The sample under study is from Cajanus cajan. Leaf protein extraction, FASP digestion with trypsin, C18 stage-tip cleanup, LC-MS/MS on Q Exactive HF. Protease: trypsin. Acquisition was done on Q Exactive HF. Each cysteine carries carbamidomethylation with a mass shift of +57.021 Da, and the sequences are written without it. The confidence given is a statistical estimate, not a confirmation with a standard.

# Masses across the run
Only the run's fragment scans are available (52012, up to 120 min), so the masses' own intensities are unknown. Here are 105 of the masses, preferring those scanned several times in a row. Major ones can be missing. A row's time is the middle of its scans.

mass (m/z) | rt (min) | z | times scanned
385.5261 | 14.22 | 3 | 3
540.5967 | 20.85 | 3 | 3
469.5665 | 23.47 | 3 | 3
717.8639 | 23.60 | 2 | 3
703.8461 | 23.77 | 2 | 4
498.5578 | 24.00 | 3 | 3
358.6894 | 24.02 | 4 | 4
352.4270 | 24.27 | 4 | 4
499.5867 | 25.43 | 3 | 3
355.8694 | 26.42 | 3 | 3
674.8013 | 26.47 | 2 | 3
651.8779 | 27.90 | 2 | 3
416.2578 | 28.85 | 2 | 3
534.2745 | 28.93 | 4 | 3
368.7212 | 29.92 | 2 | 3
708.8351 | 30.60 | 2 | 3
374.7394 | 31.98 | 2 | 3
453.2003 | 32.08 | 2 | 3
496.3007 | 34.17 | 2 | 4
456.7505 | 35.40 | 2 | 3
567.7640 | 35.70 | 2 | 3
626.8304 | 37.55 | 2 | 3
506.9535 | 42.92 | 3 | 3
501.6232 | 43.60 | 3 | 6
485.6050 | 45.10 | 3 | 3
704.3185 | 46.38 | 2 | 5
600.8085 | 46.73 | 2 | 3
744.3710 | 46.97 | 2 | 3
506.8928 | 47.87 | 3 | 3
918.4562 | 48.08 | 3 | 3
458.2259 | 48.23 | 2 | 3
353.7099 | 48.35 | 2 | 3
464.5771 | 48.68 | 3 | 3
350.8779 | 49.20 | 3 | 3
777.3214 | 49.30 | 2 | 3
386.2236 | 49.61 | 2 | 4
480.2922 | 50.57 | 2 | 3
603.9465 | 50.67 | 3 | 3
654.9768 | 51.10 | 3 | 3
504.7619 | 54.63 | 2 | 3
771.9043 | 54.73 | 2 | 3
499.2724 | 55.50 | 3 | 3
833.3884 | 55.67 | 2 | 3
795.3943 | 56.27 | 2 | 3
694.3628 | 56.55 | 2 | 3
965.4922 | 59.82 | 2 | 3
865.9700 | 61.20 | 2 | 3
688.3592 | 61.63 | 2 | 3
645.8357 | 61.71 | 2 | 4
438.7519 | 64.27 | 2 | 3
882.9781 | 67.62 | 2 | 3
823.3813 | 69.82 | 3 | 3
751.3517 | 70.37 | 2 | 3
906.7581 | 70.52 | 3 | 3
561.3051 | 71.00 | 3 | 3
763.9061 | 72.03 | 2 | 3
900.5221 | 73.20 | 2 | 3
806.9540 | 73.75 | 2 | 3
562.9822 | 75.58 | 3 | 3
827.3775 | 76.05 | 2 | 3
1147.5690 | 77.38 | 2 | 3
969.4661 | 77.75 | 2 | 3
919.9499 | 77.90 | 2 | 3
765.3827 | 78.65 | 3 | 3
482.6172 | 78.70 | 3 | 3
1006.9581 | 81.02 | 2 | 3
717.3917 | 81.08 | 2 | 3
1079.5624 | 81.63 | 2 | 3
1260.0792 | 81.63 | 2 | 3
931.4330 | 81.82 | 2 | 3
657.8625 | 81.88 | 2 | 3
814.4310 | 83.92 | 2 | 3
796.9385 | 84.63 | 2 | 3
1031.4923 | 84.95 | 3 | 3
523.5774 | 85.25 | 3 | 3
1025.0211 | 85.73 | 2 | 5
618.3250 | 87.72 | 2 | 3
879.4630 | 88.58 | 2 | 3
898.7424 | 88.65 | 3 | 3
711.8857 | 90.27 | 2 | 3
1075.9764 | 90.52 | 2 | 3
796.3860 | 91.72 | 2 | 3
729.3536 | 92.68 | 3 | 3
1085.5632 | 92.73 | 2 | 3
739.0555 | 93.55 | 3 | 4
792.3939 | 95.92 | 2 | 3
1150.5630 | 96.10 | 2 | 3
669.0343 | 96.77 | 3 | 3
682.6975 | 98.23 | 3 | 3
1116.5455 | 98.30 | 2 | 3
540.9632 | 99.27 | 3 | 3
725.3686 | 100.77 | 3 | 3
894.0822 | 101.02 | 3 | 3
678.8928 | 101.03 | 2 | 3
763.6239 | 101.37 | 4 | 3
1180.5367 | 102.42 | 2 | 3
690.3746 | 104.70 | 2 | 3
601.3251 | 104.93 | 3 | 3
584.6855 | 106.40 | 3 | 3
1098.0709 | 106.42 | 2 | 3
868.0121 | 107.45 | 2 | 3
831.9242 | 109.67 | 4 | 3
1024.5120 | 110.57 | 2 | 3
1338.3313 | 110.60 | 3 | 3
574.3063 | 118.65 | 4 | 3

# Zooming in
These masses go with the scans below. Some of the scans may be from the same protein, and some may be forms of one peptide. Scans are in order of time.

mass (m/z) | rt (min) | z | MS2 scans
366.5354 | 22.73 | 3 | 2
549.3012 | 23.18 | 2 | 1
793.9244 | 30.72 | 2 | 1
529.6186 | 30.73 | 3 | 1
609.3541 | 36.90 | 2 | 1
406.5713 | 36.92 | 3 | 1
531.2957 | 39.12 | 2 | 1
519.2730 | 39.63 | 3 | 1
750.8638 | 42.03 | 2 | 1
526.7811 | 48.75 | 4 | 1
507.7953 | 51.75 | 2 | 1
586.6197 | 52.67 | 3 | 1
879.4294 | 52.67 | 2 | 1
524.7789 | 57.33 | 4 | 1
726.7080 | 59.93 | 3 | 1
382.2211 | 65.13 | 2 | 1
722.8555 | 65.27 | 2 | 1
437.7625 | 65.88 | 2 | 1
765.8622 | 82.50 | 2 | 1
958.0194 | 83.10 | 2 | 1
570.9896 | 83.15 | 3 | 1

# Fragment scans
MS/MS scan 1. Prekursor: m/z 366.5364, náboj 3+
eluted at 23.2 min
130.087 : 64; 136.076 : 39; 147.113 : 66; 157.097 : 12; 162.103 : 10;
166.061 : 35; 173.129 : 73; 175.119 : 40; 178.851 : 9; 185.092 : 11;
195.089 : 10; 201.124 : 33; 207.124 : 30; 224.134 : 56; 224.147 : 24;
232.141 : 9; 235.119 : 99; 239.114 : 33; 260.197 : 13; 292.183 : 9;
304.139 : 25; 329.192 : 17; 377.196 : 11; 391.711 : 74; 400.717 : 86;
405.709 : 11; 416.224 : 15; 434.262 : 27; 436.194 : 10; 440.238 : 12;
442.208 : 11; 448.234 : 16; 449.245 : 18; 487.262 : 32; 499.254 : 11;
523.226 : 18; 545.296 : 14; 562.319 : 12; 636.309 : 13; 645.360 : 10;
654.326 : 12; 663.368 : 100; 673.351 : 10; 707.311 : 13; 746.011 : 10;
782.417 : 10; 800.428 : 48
Marked peaks: y1-NH3 (130.09), y1 (147.11), internal SP-CO (157.10), a2 (173.13), internal SP (185.09), b2 (201.12), internal PH-CO (207.12), internal PH (235.12), internal HT (239.11), y2 (260.20), y7-H2O²⁺ (391.71), y7²⁺ (400.72), y4 (434.26), y8-H2O²⁺ (440.24), y8²⁺ (449.25), y5-NH3 (545.30), y5 (562.32), y6-H2O (645.36), y6 (663.37), y7-H2O (782.42), y7 (800.43)
Match: LSPHTQSSLK
Reliability: very high

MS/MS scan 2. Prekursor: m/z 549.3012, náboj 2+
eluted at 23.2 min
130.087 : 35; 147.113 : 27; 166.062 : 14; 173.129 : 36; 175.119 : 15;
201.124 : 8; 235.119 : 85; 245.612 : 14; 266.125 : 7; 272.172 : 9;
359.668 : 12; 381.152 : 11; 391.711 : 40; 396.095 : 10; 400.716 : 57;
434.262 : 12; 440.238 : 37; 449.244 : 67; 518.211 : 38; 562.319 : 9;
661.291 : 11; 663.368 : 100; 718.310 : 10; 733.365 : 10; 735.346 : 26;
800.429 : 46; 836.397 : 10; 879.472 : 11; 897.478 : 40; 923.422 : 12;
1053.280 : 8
Same neutral mass as scan 1, in a different charge state and at about the same time. Shared peaks include scan 1's b2, y1, y4, y5, y6, y7, y7²⁺ and y8²⁺.
Marked peaks: y1-NH3 (130.09), y1 (147.11), a2 (173.13), b2 (201.12), internal PH (235.12), y7-H2O²⁺ (391.71), y7²⁺ (400.72), y4 (434.26), y8-H2O²⁺ (440.24), y8²⁺ (449.24), y5 (562.32), y6 (663.37), b7-H2O (733.37), y7 (800.43), y8-H2O (879.47), y8 (897.48)
Match: LSPHTQSSLK
Reliability: very high

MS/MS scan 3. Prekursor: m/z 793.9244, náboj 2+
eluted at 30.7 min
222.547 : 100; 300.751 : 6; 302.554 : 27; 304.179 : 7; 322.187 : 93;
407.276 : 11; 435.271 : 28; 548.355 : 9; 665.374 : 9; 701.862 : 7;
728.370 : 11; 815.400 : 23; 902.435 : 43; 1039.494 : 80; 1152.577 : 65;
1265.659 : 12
Marked peaks: b3-H2O (304.18), b3 (322.19), a4 (407.28), b4 (435.27), b5 (548.36), y12²⁺ (701.86), y6 (728.37), y7 (815.40), y8 (902.44), y9 (1039.49), y10 (1152.58), y11 (1265.66)
Match: LAHILHSSPQQEAR
Reliability: very high

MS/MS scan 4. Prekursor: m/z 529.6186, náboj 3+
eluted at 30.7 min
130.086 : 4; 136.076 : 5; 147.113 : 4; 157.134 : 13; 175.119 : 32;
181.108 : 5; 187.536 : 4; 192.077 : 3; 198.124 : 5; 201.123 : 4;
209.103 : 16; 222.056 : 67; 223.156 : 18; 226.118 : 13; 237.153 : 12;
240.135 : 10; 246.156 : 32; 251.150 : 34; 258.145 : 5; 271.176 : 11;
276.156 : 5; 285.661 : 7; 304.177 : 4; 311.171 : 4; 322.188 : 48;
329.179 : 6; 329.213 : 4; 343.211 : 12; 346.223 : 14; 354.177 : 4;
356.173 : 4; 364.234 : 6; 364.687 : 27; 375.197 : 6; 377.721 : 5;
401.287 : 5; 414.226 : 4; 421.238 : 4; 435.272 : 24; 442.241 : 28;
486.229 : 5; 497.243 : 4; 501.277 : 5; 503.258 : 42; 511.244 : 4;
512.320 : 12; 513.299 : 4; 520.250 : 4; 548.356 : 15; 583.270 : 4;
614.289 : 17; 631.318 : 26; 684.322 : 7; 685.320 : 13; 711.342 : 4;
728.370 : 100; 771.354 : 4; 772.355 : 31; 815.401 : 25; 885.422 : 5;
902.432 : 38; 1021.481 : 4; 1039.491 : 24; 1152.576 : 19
Same neutral mass as scan 3, in a different charge state and at about the same time. Recurring here: scan 3's b3, b4, b5, y6, y7, y8, y9 and y10.
Marked peaks: a2 (157.13), y1 (175.12), internal AH-CO (181.11), internal PQ-CO (198.12), internal AH (209.10), internal HI-CO (223.16), internal PQ (226.12), y2 (246.16), internal HI (251.15), b3-H2O (304.18), b3 (322.19), b6²⁺ (343.21), internal PQQ (354.18), y6-NH3²⁺ (356.17), internal HIL (364.23), y6²⁺ (364.69), y3 (375.20), b7-H2O²⁺ (377.72), b8-H2O²⁺ (421.24), b4 (435.27), y4-NH3 (486.23), y4 (503.26), y9-H2O²⁺ (511.24), y9²⁺ (520.25), b5 (548.36), y5-NH3 (614.29), y5 (631.32), y6-NH3 (711.34), y6 (728.37), y7 (815.40), y8 (902.43), y9-H2O (1021.48), y9 (1039.49), y10 (1152.58)
Match: LAHILHSSPQQEAR
Reliability: very high

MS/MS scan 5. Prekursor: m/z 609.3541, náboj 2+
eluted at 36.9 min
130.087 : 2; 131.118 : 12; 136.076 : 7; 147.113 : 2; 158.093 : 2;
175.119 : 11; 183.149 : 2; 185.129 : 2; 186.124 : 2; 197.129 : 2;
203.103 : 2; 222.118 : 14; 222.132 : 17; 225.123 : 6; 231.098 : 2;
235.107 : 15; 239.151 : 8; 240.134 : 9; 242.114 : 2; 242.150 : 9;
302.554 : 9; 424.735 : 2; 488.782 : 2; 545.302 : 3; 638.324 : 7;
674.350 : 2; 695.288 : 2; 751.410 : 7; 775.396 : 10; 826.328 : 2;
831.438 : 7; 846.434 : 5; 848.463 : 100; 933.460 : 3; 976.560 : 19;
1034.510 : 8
Marked peaks: imm Y (136.08), y1-NH3 (158.09), y1 (175.12), b2-NH3 (225.12), b2 (242.15), y7²⁺ (424.74), y8²⁺ (488.78), y5 (638.32), internal PLYNSV (674.35), y6 (751.41), y7-NH3 (831.44), y7 (848.46), y8 (976.56)
Match: LQKPLYNSVR
Reliability: very high

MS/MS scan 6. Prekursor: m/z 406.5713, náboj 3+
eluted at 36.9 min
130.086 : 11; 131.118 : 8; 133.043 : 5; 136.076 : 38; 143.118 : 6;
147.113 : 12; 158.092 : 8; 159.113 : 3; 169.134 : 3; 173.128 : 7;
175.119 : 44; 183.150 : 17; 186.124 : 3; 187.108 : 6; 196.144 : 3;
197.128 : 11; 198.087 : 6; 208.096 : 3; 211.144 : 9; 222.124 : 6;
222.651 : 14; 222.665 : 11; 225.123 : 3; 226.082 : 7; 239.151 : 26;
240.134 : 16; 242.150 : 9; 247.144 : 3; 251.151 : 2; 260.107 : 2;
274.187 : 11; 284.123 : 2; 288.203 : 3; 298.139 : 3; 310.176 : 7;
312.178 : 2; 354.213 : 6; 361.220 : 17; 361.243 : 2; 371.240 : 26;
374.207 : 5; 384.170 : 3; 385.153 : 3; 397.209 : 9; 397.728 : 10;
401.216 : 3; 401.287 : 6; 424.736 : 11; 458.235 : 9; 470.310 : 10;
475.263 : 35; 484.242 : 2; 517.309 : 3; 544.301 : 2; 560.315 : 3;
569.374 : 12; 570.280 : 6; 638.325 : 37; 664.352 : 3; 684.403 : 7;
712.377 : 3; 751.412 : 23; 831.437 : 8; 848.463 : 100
Same neutral mass as scan 5, at another charge and at about the same time. Recurring here: scan 5's b2, y1, y5, y6, y7 and y7²⁺.
Marked peaks: imm Y (136.08), y1-NH3 (158.09), internal SV-CO (159.11), y1 (175.12), internal PL-CO (183.15), internal SV (187.11), internal PL (211.14), b2-NH3 (225.12), b2 (242.15), y2 (274.19), internal QKP (354.21), y3 (361.22), internal PLY (374.21), y7²⁺ (424.74), y4-NH3 (458.24), y4 (475.26), y9-NH3²⁺ (544.30), y5 (638.33), y6 (751.41), y7-NH3 (831.44), y7 (848.46)
Match: LQKPLYNSVR
Reliability: very high

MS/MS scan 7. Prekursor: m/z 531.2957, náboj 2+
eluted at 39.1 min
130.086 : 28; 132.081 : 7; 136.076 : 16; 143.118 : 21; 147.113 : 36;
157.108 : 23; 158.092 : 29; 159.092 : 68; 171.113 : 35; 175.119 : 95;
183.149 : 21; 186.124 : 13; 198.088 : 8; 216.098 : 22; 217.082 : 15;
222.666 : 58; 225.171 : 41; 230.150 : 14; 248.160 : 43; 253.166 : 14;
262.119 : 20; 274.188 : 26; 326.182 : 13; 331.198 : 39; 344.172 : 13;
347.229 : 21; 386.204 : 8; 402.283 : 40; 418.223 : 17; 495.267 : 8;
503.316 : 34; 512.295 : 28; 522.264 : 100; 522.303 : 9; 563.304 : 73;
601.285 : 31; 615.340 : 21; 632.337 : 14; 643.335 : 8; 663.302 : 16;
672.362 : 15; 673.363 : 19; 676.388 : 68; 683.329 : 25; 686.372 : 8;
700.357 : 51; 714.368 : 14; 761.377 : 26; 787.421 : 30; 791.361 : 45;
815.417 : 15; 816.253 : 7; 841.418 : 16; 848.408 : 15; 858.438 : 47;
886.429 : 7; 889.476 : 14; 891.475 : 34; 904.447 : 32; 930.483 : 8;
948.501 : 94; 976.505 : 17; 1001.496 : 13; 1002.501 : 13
Marked peaks: y1-NH3 (130.09), a2 (143.12), y1 (147.11), b2 (171.11), a3 (230.15), y2 (248.16), y3 (347.23), b4 (386.20), y5 (563.30), y6 (676.39), y7-NH3 (787.42), y8 (891.48), y9-H2O (930.48), y9 (948.50)
Match: IGSQISEVTK
Reliability: very high
Looks chimeric with: RIQNMGWR (2+), giving y1 (175.12), y3 (418.22), b4 (512.30), b5 (643.34), y5 (663.30), b6 (700.36), y6 (791.36), y7 (904.45)

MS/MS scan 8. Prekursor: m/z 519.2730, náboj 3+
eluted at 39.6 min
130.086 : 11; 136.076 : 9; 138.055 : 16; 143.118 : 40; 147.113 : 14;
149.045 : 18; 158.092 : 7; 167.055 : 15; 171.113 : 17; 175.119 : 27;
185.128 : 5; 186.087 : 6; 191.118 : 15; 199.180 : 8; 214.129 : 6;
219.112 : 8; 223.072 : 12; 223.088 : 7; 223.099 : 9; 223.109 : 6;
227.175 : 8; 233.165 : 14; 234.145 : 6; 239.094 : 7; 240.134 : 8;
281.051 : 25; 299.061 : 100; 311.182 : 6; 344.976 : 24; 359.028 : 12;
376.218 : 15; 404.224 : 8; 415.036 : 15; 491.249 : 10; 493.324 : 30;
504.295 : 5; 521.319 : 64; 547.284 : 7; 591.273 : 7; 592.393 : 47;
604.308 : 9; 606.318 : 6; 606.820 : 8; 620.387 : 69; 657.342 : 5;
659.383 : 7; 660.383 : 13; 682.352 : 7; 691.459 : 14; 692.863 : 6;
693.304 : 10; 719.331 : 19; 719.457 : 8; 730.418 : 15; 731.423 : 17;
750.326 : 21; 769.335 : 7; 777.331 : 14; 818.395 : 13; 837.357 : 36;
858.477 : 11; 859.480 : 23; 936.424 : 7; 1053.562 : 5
Marked peaks: y1-NH3 (130.09), y1 (147.11), b2 (214.13), b3 (311.18), y4 (376.22), y5 (491.25), a5 (493.32), b5-NH3 (504.30), b5 (521.32), a6 (592.39), b6 (620.39), a7 (691.46), y7 (693.30), b7 (719.46), y8 (750.33), y9 (837.36), y10 (936.42)
Match: RGPPLVVSGSDDGTAK
Reliability: very high

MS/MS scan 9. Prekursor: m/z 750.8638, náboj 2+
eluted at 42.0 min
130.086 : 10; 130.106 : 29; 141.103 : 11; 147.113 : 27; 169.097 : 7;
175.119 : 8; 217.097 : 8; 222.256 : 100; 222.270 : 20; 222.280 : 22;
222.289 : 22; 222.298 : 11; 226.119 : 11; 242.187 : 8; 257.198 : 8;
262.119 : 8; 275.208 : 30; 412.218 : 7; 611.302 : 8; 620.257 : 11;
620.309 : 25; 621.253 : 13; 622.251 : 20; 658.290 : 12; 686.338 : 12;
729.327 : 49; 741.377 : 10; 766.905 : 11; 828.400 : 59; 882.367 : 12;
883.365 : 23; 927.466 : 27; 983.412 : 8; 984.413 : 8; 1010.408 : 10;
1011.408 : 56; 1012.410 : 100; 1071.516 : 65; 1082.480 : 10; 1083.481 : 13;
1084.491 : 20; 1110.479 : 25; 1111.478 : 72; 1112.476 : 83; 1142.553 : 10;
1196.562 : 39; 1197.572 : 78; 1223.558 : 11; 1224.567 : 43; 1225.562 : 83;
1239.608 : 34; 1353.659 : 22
Marked peaks: y1 (175.12), internal PAG (226.12), b2 (262.12), internal PAGSV (412.22), y13-H2O²⁺ (611.30), y13²⁺ (620.31), y6 (658.29), y7 (729.33), y8 (828.40), y9 (927.47), y11 (1071.52), y12 (1142.55), y13 (1239.61), y14 (1353.66)
Match: FNPAGSVVASGSHDR
Reliability: very high

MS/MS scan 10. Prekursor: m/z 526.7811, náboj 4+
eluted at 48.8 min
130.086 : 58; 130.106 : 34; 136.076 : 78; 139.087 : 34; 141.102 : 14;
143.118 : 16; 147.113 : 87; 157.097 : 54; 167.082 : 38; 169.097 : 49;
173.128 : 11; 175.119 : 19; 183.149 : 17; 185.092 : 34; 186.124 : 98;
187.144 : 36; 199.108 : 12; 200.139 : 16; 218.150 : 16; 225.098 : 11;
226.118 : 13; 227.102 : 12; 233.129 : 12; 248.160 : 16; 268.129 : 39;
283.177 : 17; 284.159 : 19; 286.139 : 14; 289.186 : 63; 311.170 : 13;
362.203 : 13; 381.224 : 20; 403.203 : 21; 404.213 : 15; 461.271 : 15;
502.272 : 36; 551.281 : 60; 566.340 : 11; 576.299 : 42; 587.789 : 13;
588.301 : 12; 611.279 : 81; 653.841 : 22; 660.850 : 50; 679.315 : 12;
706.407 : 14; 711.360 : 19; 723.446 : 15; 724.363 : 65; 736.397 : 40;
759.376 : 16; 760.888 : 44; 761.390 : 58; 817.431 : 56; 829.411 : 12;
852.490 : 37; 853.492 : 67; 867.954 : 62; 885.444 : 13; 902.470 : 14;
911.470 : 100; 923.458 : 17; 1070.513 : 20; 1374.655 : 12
Marked peaks: y1-NH3 (130.09), y1 (147.11), internal PS-CO (157.10), internal PS-H2O (167.08), b2-NH3 (169.10), internal PS (185.09), b2 (186.12), y2-H2O (200.14), y2 (218.15), internal PST-H2O (268.13), b3 (283.18), b6-NH3²⁺ (284.16), internal PST (286.14), y3 (289.19), y4 (404.21), y5 (551.28), y12²⁺ (653.84), y13²⁺ (711.36), y7 (736.40), y14²⁺ (760.89), y14²⁺ 13C (761.39), y15²⁺ (817.43), y16²⁺ (867.95), y17-H2O²⁺ (902.47), y17²⁺ (911.47)
Match: GKPSTLVDRDEGLGKFDAAK
Reliability: very high

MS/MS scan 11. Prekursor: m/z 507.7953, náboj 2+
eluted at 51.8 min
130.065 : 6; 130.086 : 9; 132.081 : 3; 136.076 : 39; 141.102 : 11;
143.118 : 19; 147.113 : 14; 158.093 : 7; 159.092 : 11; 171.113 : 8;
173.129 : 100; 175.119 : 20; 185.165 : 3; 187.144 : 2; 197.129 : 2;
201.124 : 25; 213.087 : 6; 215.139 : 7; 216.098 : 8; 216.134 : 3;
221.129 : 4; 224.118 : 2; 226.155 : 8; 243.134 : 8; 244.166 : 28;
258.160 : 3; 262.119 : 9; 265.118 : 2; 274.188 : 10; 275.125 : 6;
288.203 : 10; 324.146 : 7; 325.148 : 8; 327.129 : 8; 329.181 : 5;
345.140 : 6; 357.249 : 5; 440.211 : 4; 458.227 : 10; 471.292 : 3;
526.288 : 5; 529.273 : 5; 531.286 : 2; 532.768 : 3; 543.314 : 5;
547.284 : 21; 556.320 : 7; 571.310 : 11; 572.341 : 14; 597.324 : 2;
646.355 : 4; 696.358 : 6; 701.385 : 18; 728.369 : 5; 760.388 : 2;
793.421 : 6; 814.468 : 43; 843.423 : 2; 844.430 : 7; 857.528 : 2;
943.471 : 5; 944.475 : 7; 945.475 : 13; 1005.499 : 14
Marked peaks: y1-NH3 (130.09), y1 (147.11), a2 (173.13), b2 (201.12), internal LE-CO (215.14), internal TN (216.10), y2-H2O (226.16), internal LE (243.13), y2 (244.17), internal ETN-H2O (327.13), internal TNL (329.18), internal ETN (345.14), y3 (357.25), internal LETN (458.23), y4 (471.29), b5-H2O (526.29), y5 (572.34), y6 (701.39), y7 (814.47)
Match: TVLETNLPK
Reliability: very high

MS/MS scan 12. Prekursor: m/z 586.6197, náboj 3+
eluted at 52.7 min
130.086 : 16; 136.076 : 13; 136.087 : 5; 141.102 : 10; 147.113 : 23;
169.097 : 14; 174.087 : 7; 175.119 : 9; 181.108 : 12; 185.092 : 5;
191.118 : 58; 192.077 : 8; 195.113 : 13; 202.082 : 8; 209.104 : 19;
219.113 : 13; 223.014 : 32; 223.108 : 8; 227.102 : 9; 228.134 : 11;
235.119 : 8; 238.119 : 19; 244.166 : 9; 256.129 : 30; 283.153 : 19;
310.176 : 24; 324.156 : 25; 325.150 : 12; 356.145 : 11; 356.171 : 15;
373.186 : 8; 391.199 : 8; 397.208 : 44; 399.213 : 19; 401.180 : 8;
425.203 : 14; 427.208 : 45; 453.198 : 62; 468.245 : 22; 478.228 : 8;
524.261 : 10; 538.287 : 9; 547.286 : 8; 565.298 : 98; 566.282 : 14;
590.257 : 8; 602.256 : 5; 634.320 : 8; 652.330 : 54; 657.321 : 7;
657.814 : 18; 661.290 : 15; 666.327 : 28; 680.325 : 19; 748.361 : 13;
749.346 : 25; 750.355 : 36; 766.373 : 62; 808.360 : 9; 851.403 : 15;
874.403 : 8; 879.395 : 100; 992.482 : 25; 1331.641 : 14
Marked peaks: y1-NH3 (130.09), imm Y (136.08), internal PA-CO (141.10), y1 (147.11), internal PA (169.10), internal NS-CO (174.09), internal AH-CO (181.11), internal SP (185.09), a2 (191.12), internal PP (195.11), internal NS (202.08), internal AH (209.10), b2 (219.11), internal PE (227.10), internal LN (228.13), internal HP (235.12), internal SPA-H2O (238.12), internal SPA (256.13), y5²⁺ (283.15), y2 (310.18), internal PPE (324.16), internal PEE (356.15), internal FAH (356.17), y3 (397.21), a4 (399.21), b4 (427.21), internal PPEE (453.20), y4 (468.25), b5 (524.26), y5-H2O (547.29), y5 (565.30), internal PPEEL (566.28), y6-H2O (634.32), y6 (652.33), y12-H2O²⁺ (657.32), y12-NH3²⁺ (657.81), y12²⁺ (666.33), internal PPEELN (680.33), y7-H2O (748.36), y7-NH3 (749.35), b7 (750.36), y7 (766.37), a8 (851.40), b8 (879.40), b9 (992.48), y12 (1331.64)
Match: AFAHPPEELNSPASYK
Reliability: very high

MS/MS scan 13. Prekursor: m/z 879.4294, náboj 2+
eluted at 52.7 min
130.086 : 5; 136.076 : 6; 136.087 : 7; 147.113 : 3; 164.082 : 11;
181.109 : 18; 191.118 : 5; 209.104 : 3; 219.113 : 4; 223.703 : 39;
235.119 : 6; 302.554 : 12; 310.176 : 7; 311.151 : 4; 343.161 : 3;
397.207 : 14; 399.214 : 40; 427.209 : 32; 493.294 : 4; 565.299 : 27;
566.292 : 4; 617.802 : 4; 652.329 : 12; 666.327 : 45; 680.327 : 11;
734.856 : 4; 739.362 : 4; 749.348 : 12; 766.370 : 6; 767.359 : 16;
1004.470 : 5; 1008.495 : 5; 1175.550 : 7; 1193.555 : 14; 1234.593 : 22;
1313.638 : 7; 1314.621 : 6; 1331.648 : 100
Same neutral mass as scan 12, at another charge and at about the same time. The peaks in common include that scan's y1, y2, y3, y5, y6, y7, y12 and y12²⁺.
Marked peaks: y1-NH3 (130.09), imm Y (136.08), y1 (147.11), internal AH-CO (181.11), a2 (191.12), internal AH (209.10), b2 (219.11), internal HP (235.12), y2 (310.18), internal SPAS (343.16), y3 (397.21), a4 (399.21), b4 (427.21), y5 (565.30), y11²⁺ (617.80), y6 (652.33), y12²⁺ (666.33), internal PPEELN (680.33), y13²⁺ (734.86), y7-NH3 (749.35), y7 (766.37), y9 (1008.50), b11-H2O (1175.55), b11 (1193.56), y11 (1234.59), y12-H2O (1313.64), y12-NH3 (1314.62), y12 (1331.65)
Match: AFAHPPEELNSPASYK
Reliability: very high

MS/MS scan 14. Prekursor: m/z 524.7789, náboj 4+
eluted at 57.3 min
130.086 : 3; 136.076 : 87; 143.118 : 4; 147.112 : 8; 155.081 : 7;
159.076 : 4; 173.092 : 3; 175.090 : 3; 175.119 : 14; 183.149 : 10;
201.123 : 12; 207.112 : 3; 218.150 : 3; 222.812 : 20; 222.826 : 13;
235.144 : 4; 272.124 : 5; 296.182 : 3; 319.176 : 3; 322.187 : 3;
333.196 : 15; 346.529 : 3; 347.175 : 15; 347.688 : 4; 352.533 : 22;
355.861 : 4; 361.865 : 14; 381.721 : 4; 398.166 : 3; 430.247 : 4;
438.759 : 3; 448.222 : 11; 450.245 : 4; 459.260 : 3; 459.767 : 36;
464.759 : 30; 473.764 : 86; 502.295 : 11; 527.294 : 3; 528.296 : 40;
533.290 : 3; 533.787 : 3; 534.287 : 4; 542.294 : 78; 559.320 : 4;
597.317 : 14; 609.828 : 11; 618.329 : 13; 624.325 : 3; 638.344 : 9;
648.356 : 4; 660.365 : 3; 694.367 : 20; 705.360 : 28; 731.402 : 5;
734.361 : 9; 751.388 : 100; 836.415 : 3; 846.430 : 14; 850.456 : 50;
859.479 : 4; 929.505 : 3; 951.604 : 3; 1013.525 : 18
Marked peaks: imm Y (136.08), internal GP (155.08), internal TG (159.08), y1 (175.12), b2-NH3 (296.18), y2 (322.19), b6²⁺ (333.20), y5²⁺ (347.69), b10³⁺ (361.87), b7²⁺ (381.72), b8²⁺ (430.25), y3 (450.25), b9-H2O²⁺ (464.76), b9²⁺ (473.76), b10-H2O²⁺ (533.29), b10-H2O²⁺ 13C (533.79), b10-H2O²⁺ 13C2 (534.29), b10²⁺ (542.29), y4 (597.32), b6-NH3 (648.36), y5 (694.37), y6-NH3 (734.36), y6 (751.39), y7 (850.46), y8 (1013.53)
Match: RRPPTGPPSHYVGPFQFR
Reliability: very high

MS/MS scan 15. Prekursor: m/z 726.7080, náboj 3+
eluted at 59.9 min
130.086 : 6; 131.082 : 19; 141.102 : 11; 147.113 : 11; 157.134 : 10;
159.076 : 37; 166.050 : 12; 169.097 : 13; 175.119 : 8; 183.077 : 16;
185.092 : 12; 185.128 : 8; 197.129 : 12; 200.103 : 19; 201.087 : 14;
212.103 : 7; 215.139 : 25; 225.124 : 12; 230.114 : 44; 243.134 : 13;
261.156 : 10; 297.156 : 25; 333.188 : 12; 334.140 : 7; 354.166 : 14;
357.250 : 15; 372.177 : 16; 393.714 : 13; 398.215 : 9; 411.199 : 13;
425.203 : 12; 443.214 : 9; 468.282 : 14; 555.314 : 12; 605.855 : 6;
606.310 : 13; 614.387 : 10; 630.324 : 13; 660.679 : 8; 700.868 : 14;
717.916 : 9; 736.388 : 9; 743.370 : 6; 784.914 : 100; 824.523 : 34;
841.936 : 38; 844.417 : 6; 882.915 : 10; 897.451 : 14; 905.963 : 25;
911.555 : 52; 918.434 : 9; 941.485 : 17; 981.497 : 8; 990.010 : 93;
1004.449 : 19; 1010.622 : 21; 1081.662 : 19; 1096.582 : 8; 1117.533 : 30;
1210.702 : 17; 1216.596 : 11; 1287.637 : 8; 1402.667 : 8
Marked peaks: y1 (175.12), b2-NH3 (183.08), b2 (200.10), b3 (297.16), y3 (333.19), y7²⁺ (393.71), internal PAQN (411.20), y6 (630.32), y13²⁺ (700.87), y14²⁺ (736.39), y15²⁺ (784.91), y16²⁺ (841.94), y17-NH3²⁺ (897.45), y17²⁺ (905.96), y18²⁺ (941.49), y19-NH3²⁺ (981.50), y19²⁺ (990.01), y10-NH3 (1096.58)
Match: AQPAQNPAGMVLVDRPAEGTR
Reliability: very high

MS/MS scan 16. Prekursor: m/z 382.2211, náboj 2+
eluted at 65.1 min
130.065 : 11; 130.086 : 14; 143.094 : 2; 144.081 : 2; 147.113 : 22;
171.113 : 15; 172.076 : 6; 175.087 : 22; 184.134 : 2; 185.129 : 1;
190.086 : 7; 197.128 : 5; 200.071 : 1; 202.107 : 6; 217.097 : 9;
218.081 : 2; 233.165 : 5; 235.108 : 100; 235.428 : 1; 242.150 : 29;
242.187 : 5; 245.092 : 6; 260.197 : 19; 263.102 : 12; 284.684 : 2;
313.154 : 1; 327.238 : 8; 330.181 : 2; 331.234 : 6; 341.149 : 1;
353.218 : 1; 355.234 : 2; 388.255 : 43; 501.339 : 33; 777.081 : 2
Marked peaks: y1-NH3 (130.09), y1 (147.11), internal IG (171.11), internal AL (185.13), a2 (235.11), internal IGA (242.15), y2-H2O (242.19), b2-H2O (245.09), y2 (260.20), b2 (263.10), y3 (331.23), internal IGAL (355.23), y4 (388.26), y5 (501.34)
Match: DFIGALK
Reliability: very high

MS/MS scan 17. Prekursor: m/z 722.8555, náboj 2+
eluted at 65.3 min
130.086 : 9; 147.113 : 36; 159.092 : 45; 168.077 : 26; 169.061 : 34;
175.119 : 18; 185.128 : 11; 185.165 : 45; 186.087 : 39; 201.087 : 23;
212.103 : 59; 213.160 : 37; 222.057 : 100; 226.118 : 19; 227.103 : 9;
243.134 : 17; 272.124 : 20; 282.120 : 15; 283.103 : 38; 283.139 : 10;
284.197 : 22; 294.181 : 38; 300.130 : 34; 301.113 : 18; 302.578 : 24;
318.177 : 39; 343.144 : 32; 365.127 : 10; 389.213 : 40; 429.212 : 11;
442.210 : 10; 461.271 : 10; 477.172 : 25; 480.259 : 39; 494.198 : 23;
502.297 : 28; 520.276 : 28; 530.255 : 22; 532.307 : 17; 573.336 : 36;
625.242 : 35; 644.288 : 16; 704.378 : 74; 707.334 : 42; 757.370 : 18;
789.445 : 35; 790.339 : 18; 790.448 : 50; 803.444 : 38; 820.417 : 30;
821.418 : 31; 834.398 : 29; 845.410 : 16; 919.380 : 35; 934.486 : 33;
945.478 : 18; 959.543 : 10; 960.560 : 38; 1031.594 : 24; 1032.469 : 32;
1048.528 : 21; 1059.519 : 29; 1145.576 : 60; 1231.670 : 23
Marked peaks: y1-NH3 (130.09), y1 (147.11), b2-H2O (168.08), b2-NH3 (169.06), b2 (186.09), b3-H2O (282.12), b3-NH3 (283.10), b3 (300.13), y3 (318.18), internal PNM (343.14), y4 (389.21), internal PNMV (442.21), b5-NH3 (494.20), y5 (502.30), y6 (573.34), b6-NH3 (625.24), internal PNMVMA (644.29), y7 (704.38), y8 (803.44), y9 (934.49), y10 (1048.53), y11 (1145.58)
Match: QGNPNMVMALAGNK
Reliability: very high
Looks chimeric with: GENLLEMEPEER (2+), giving y1 (175.12), b3 (301.11), y4 (530.26), y6 (790.34), y7 (919.38), y8 (1032.47)

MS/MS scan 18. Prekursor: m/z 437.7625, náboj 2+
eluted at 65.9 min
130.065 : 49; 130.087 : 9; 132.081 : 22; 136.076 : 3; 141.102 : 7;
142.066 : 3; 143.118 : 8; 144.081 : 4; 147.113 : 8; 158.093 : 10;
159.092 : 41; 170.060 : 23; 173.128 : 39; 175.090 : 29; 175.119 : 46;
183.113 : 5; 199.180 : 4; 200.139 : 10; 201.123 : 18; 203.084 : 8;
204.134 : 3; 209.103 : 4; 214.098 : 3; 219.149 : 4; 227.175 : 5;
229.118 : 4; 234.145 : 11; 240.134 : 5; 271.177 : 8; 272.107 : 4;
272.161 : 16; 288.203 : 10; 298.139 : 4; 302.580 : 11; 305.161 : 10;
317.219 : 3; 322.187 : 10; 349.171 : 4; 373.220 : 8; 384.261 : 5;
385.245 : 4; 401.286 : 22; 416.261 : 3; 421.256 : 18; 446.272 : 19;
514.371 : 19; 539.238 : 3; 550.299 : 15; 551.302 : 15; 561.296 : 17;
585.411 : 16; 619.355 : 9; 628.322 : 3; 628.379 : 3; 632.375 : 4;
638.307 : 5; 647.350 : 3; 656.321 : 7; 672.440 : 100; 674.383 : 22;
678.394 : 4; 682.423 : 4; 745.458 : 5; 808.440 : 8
Marked peaks: y1-NH3 (158.09), a2 (175.09), y1 (175.12), b2 (203.08), y2-NH3 (271.18), b3-H2O (272.11), internal SAI (272.16), y2 (288.20), y3-NH3 (384.26), internal SAIL (385.25), y3 (401.29), y4 (514.37), y5 (585.41), y6 (672.44)
Match: AMSAILLR
Reliability: very high

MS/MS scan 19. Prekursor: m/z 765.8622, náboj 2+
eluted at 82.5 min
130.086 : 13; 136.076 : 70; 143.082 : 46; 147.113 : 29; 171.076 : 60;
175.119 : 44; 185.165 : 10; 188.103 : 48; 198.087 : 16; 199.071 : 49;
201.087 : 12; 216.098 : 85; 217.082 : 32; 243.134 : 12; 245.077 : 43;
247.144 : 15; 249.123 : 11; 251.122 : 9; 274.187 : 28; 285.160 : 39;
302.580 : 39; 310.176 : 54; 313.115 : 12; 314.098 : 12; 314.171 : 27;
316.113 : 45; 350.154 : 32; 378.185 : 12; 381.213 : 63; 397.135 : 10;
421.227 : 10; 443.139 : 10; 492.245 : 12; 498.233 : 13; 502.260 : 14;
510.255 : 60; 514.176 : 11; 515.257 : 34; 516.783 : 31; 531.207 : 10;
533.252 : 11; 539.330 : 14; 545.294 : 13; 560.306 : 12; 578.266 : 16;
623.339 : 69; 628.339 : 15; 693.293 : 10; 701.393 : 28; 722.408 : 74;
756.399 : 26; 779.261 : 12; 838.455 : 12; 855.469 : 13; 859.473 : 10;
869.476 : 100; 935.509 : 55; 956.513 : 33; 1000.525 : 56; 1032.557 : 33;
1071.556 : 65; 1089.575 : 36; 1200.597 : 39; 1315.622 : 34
Marked peaks: y1-NH3 (130.09), imm Y (136.08), y1 (147.11), a2 (188.10), b2-H2O (198.09), b2-NH3 (199.07), internal EA (201.09), b2 (216.10), internal TD (217.08), internal IE (243.13), internal DE (245.08), internal FV (247.14), y2 (310.18), b3-H2O (313.12), b3-NH3 (314.10), internal IEA (314.17), internal DEA (316.11), internal AMF (350.15), internal MFV (378.19), y3 (381.21), b4-NH3 (443.14), y4-H2O (492.25), y4 (510.26), b5-NH3 (514.18), b5 (531.21), y5 (623.34), y6 (722.41), y7 (869.48), y8 (1000.53), y9 (1071.56), y10 (1200.60), y11 (1315.62)
Match: NTDEAMFVIEAYK
Reliability: very high

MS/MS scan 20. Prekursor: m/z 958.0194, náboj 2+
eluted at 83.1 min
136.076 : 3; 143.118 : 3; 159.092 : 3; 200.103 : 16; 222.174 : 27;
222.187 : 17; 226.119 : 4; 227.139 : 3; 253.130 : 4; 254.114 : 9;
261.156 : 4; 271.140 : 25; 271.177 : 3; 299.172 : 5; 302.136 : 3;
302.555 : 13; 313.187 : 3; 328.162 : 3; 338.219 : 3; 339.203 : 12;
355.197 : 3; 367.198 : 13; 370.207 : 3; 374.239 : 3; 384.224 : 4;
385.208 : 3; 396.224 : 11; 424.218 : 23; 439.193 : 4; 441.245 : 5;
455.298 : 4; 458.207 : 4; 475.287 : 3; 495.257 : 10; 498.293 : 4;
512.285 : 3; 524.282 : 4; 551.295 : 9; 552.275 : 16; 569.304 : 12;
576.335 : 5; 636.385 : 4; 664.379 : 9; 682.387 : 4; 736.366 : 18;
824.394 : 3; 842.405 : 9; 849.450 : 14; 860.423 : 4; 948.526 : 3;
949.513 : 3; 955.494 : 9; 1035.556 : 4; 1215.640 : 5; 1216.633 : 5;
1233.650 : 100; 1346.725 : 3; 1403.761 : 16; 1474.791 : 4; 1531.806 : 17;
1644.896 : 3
Marked peaks: b2 (200.10), b3-H2O (253.13), b3-NH3 (254.11), y2 (261.16), b3 (271.14), internal LGAG (299.17), internal AALG (313.19), internal AGIP (339.20), b4-NH3 (367.20), y3 (374.24), b4 (384.22), internal PTSV (385.21), b5-NH3 (424.22), b5 (441.25), y4 (475.29), b6-NH3 (495.26), internal PTSVI (498.29), b6 (512.29), b7-H2O (551.30), b7-NH3 (552.28), b7 (569.30), y5 (576.34), b8-H2O (664.38), b8 (682.39), y6 (736.37), y7 (849.45), y8 (948.53), precursor-NH3²⁺ (949.51), y9 (1035.56), y11-H2O (1215.64), y11-NH3 (1216.63), y11 (1233.65), y12 (1346.73), y13 (1403.76), y14 (1474.79), y15 (1531.81), y16 (1644.90)
Match: QAALGAGIPTSVICTTINK
Reliability: very high

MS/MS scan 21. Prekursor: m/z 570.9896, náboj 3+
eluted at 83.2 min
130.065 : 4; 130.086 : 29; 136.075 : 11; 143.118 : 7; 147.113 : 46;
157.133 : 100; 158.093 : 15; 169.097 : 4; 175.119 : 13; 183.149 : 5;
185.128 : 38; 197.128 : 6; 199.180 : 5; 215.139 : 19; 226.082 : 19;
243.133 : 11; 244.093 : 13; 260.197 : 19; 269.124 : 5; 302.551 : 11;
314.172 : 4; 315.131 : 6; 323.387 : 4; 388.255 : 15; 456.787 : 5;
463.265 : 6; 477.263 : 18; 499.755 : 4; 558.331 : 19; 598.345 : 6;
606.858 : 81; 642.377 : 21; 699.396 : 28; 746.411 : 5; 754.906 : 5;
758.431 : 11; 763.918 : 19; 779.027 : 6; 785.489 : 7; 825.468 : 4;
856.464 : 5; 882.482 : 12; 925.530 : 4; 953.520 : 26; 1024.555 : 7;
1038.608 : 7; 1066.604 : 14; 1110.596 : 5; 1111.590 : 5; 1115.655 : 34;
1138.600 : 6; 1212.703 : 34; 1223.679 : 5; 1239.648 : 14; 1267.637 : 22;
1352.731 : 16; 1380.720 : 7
Compared with scan 16, the neutral mass is about 947.52 Da heavier. The peaks in common include that scan's y1, y2 and y4.
Marked peaks: y1-NH3 (130.09), y1 (147.11), a2 (157.13), internal AP (169.10), b2 (185.13), internal PV (197.13), internal LE-CO (215.14), internal EN-H2O (226.08), internal LE (243.13), internal EN (244.09), y2 (260.20), b3 (314.17), internal ENA (315.13), y4 (388.26), y10²⁺ (558.33), y11-NH3²⁺ (598.35), y11²⁺ (606.86), y12²⁺ (642.38), y13²⁺ (699.40), y7-NH3 (746.41), y14-H2O²⁺ (754.91), y14²⁺ (763.92), y10 (1115.66), y11 (1212.70), a13 (1352.73), b13 (1380.72)
Match: ALENAPPVRDFIGALK
Reliability: very high

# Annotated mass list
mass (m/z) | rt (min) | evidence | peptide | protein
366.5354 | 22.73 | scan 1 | LSPHTQSSLK | Importin-5 (A0A151TKV1)
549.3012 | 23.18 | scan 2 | LSPHTQSSLK | Importin-5 (A0A151TKV1)
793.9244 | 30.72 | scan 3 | LAHILHSSPQQEAR | Importin-5 (A0A151TKV1)
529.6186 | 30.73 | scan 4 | LAHILHSSPQQEAR | Importin-5 (A0A151TKV1)
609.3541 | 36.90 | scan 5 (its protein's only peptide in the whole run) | LQKPLYNSVR | Methionine aminopeptidase 2 (A0A151RPI8) (rests on one peptide)
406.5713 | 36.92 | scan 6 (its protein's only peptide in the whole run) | LQKPLYNSVR | Methionine aminopeptidase 2 (A0A151RPI8) (rests on one peptide)
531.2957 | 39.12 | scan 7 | IGSQISEVTK | Nucleolar protein 56 (A0A151TE52)
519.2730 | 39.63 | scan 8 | RGPPLVVSGSDDGTAK | U5 small nuclear ribonucleoprotein 40 kDa protein (A0A151U093)
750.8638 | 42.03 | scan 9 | FNPAGSVVASGSHDR | U5 small nuclear ribonucleoprotein 40 kDa protein (A0A151U093)
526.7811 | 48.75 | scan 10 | GKPSTLVDRDEGLGKFDAAK | Acetyl-CoA acetyltransferase, cytosolic 2 (A0A151SBC8)
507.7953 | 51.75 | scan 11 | TVLETNLPK | Nucleolar protein 56 (A0A151TE52)
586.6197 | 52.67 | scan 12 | AFAHPPEELNSPASYK | Stem-specific protein TSJT1 (A0A151SR83)
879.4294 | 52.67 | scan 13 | AFAHPPEELNSPASYK | Stem-specific protein TSJT1 (A0A151SR83)
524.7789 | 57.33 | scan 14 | RRPPTGPPSHYVGPFQFR | indole-3-glycerol-phosphate synthase (A0A151U1F0)
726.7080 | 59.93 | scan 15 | AQPAQNPAGMVLVDRPAEGTR | Ras-related protein RHN1 (A0A151U9N0)
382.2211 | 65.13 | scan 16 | DFIGALK | indole-3-glycerol-phosphate synthase (A0A151U1F0)
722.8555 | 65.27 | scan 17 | QGNPNMVMALAGNK | Ras-related protein RHN1 (A0A151U9N0)
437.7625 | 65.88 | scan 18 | AMSAILLR | Importin-5 (A0A151TKV1)
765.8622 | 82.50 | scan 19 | NTDEAMFVIEAYK | Stem-specific protein TSJT1 (A0A151SR83)
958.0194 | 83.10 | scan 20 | QAALGAGIPTSVICTTINK | Acetyl-CoA acetyltransferase, cytosolic 2 (A0A151SBC8)
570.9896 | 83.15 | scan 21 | ALENAPPVRDFIGALK | indole-3-glycerol-phosphate synthase (A0A151U1F0)

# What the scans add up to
- Scans 1, 2, 3, 4 and 18: 3 peptides of Importin-5 (KK1_024015, A0A151TKV1). These scans cover residues 58-79 and 93-102 of its 1084 residues.
- Scans 7 and 11: 2 peptides of Nucleolar protein 56 (KK1_011536, A0A151TE52). These scans cover residues 77-85 and 103-112 of its 543 residues.
- Scans 8 and 9: 2 peptides of U5 small nuclear ribonucleoprotein 40 kDa protein (KK1_005317, A0A151U093). These scans cover residues 44-58 and 132-147 of its 326 residues.
- Scans 10 and 20: 2 peptides of Acetyl-CoA acetyltransferase, cytosolic 2 (KK1_026043, A0A151SBC8). These scans cover residues 55-73 and 196-215 of its 390 residues.
- Scans 12, 13 and 19: 2 peptides of Stem-specific protein TSJT1 (KK1_003554, A0A151SR83). These scans cover residues 8-23 and 102-114 of its 254 residues.
- Scans 14, 16 and 21: 3 peptides of indole-3-glycerol-phosphate synthase (KK1_005740, A0A151U1F0). These scans cover residues 91-108 and 143-158 of its 389 residues.
- Scans 15 and 17: 2 peptides of Ras-related protein RHN1 (KK1_020244, A0A151U9N0). These scans cover residues 116-129 and 179-199 of its 205 residues.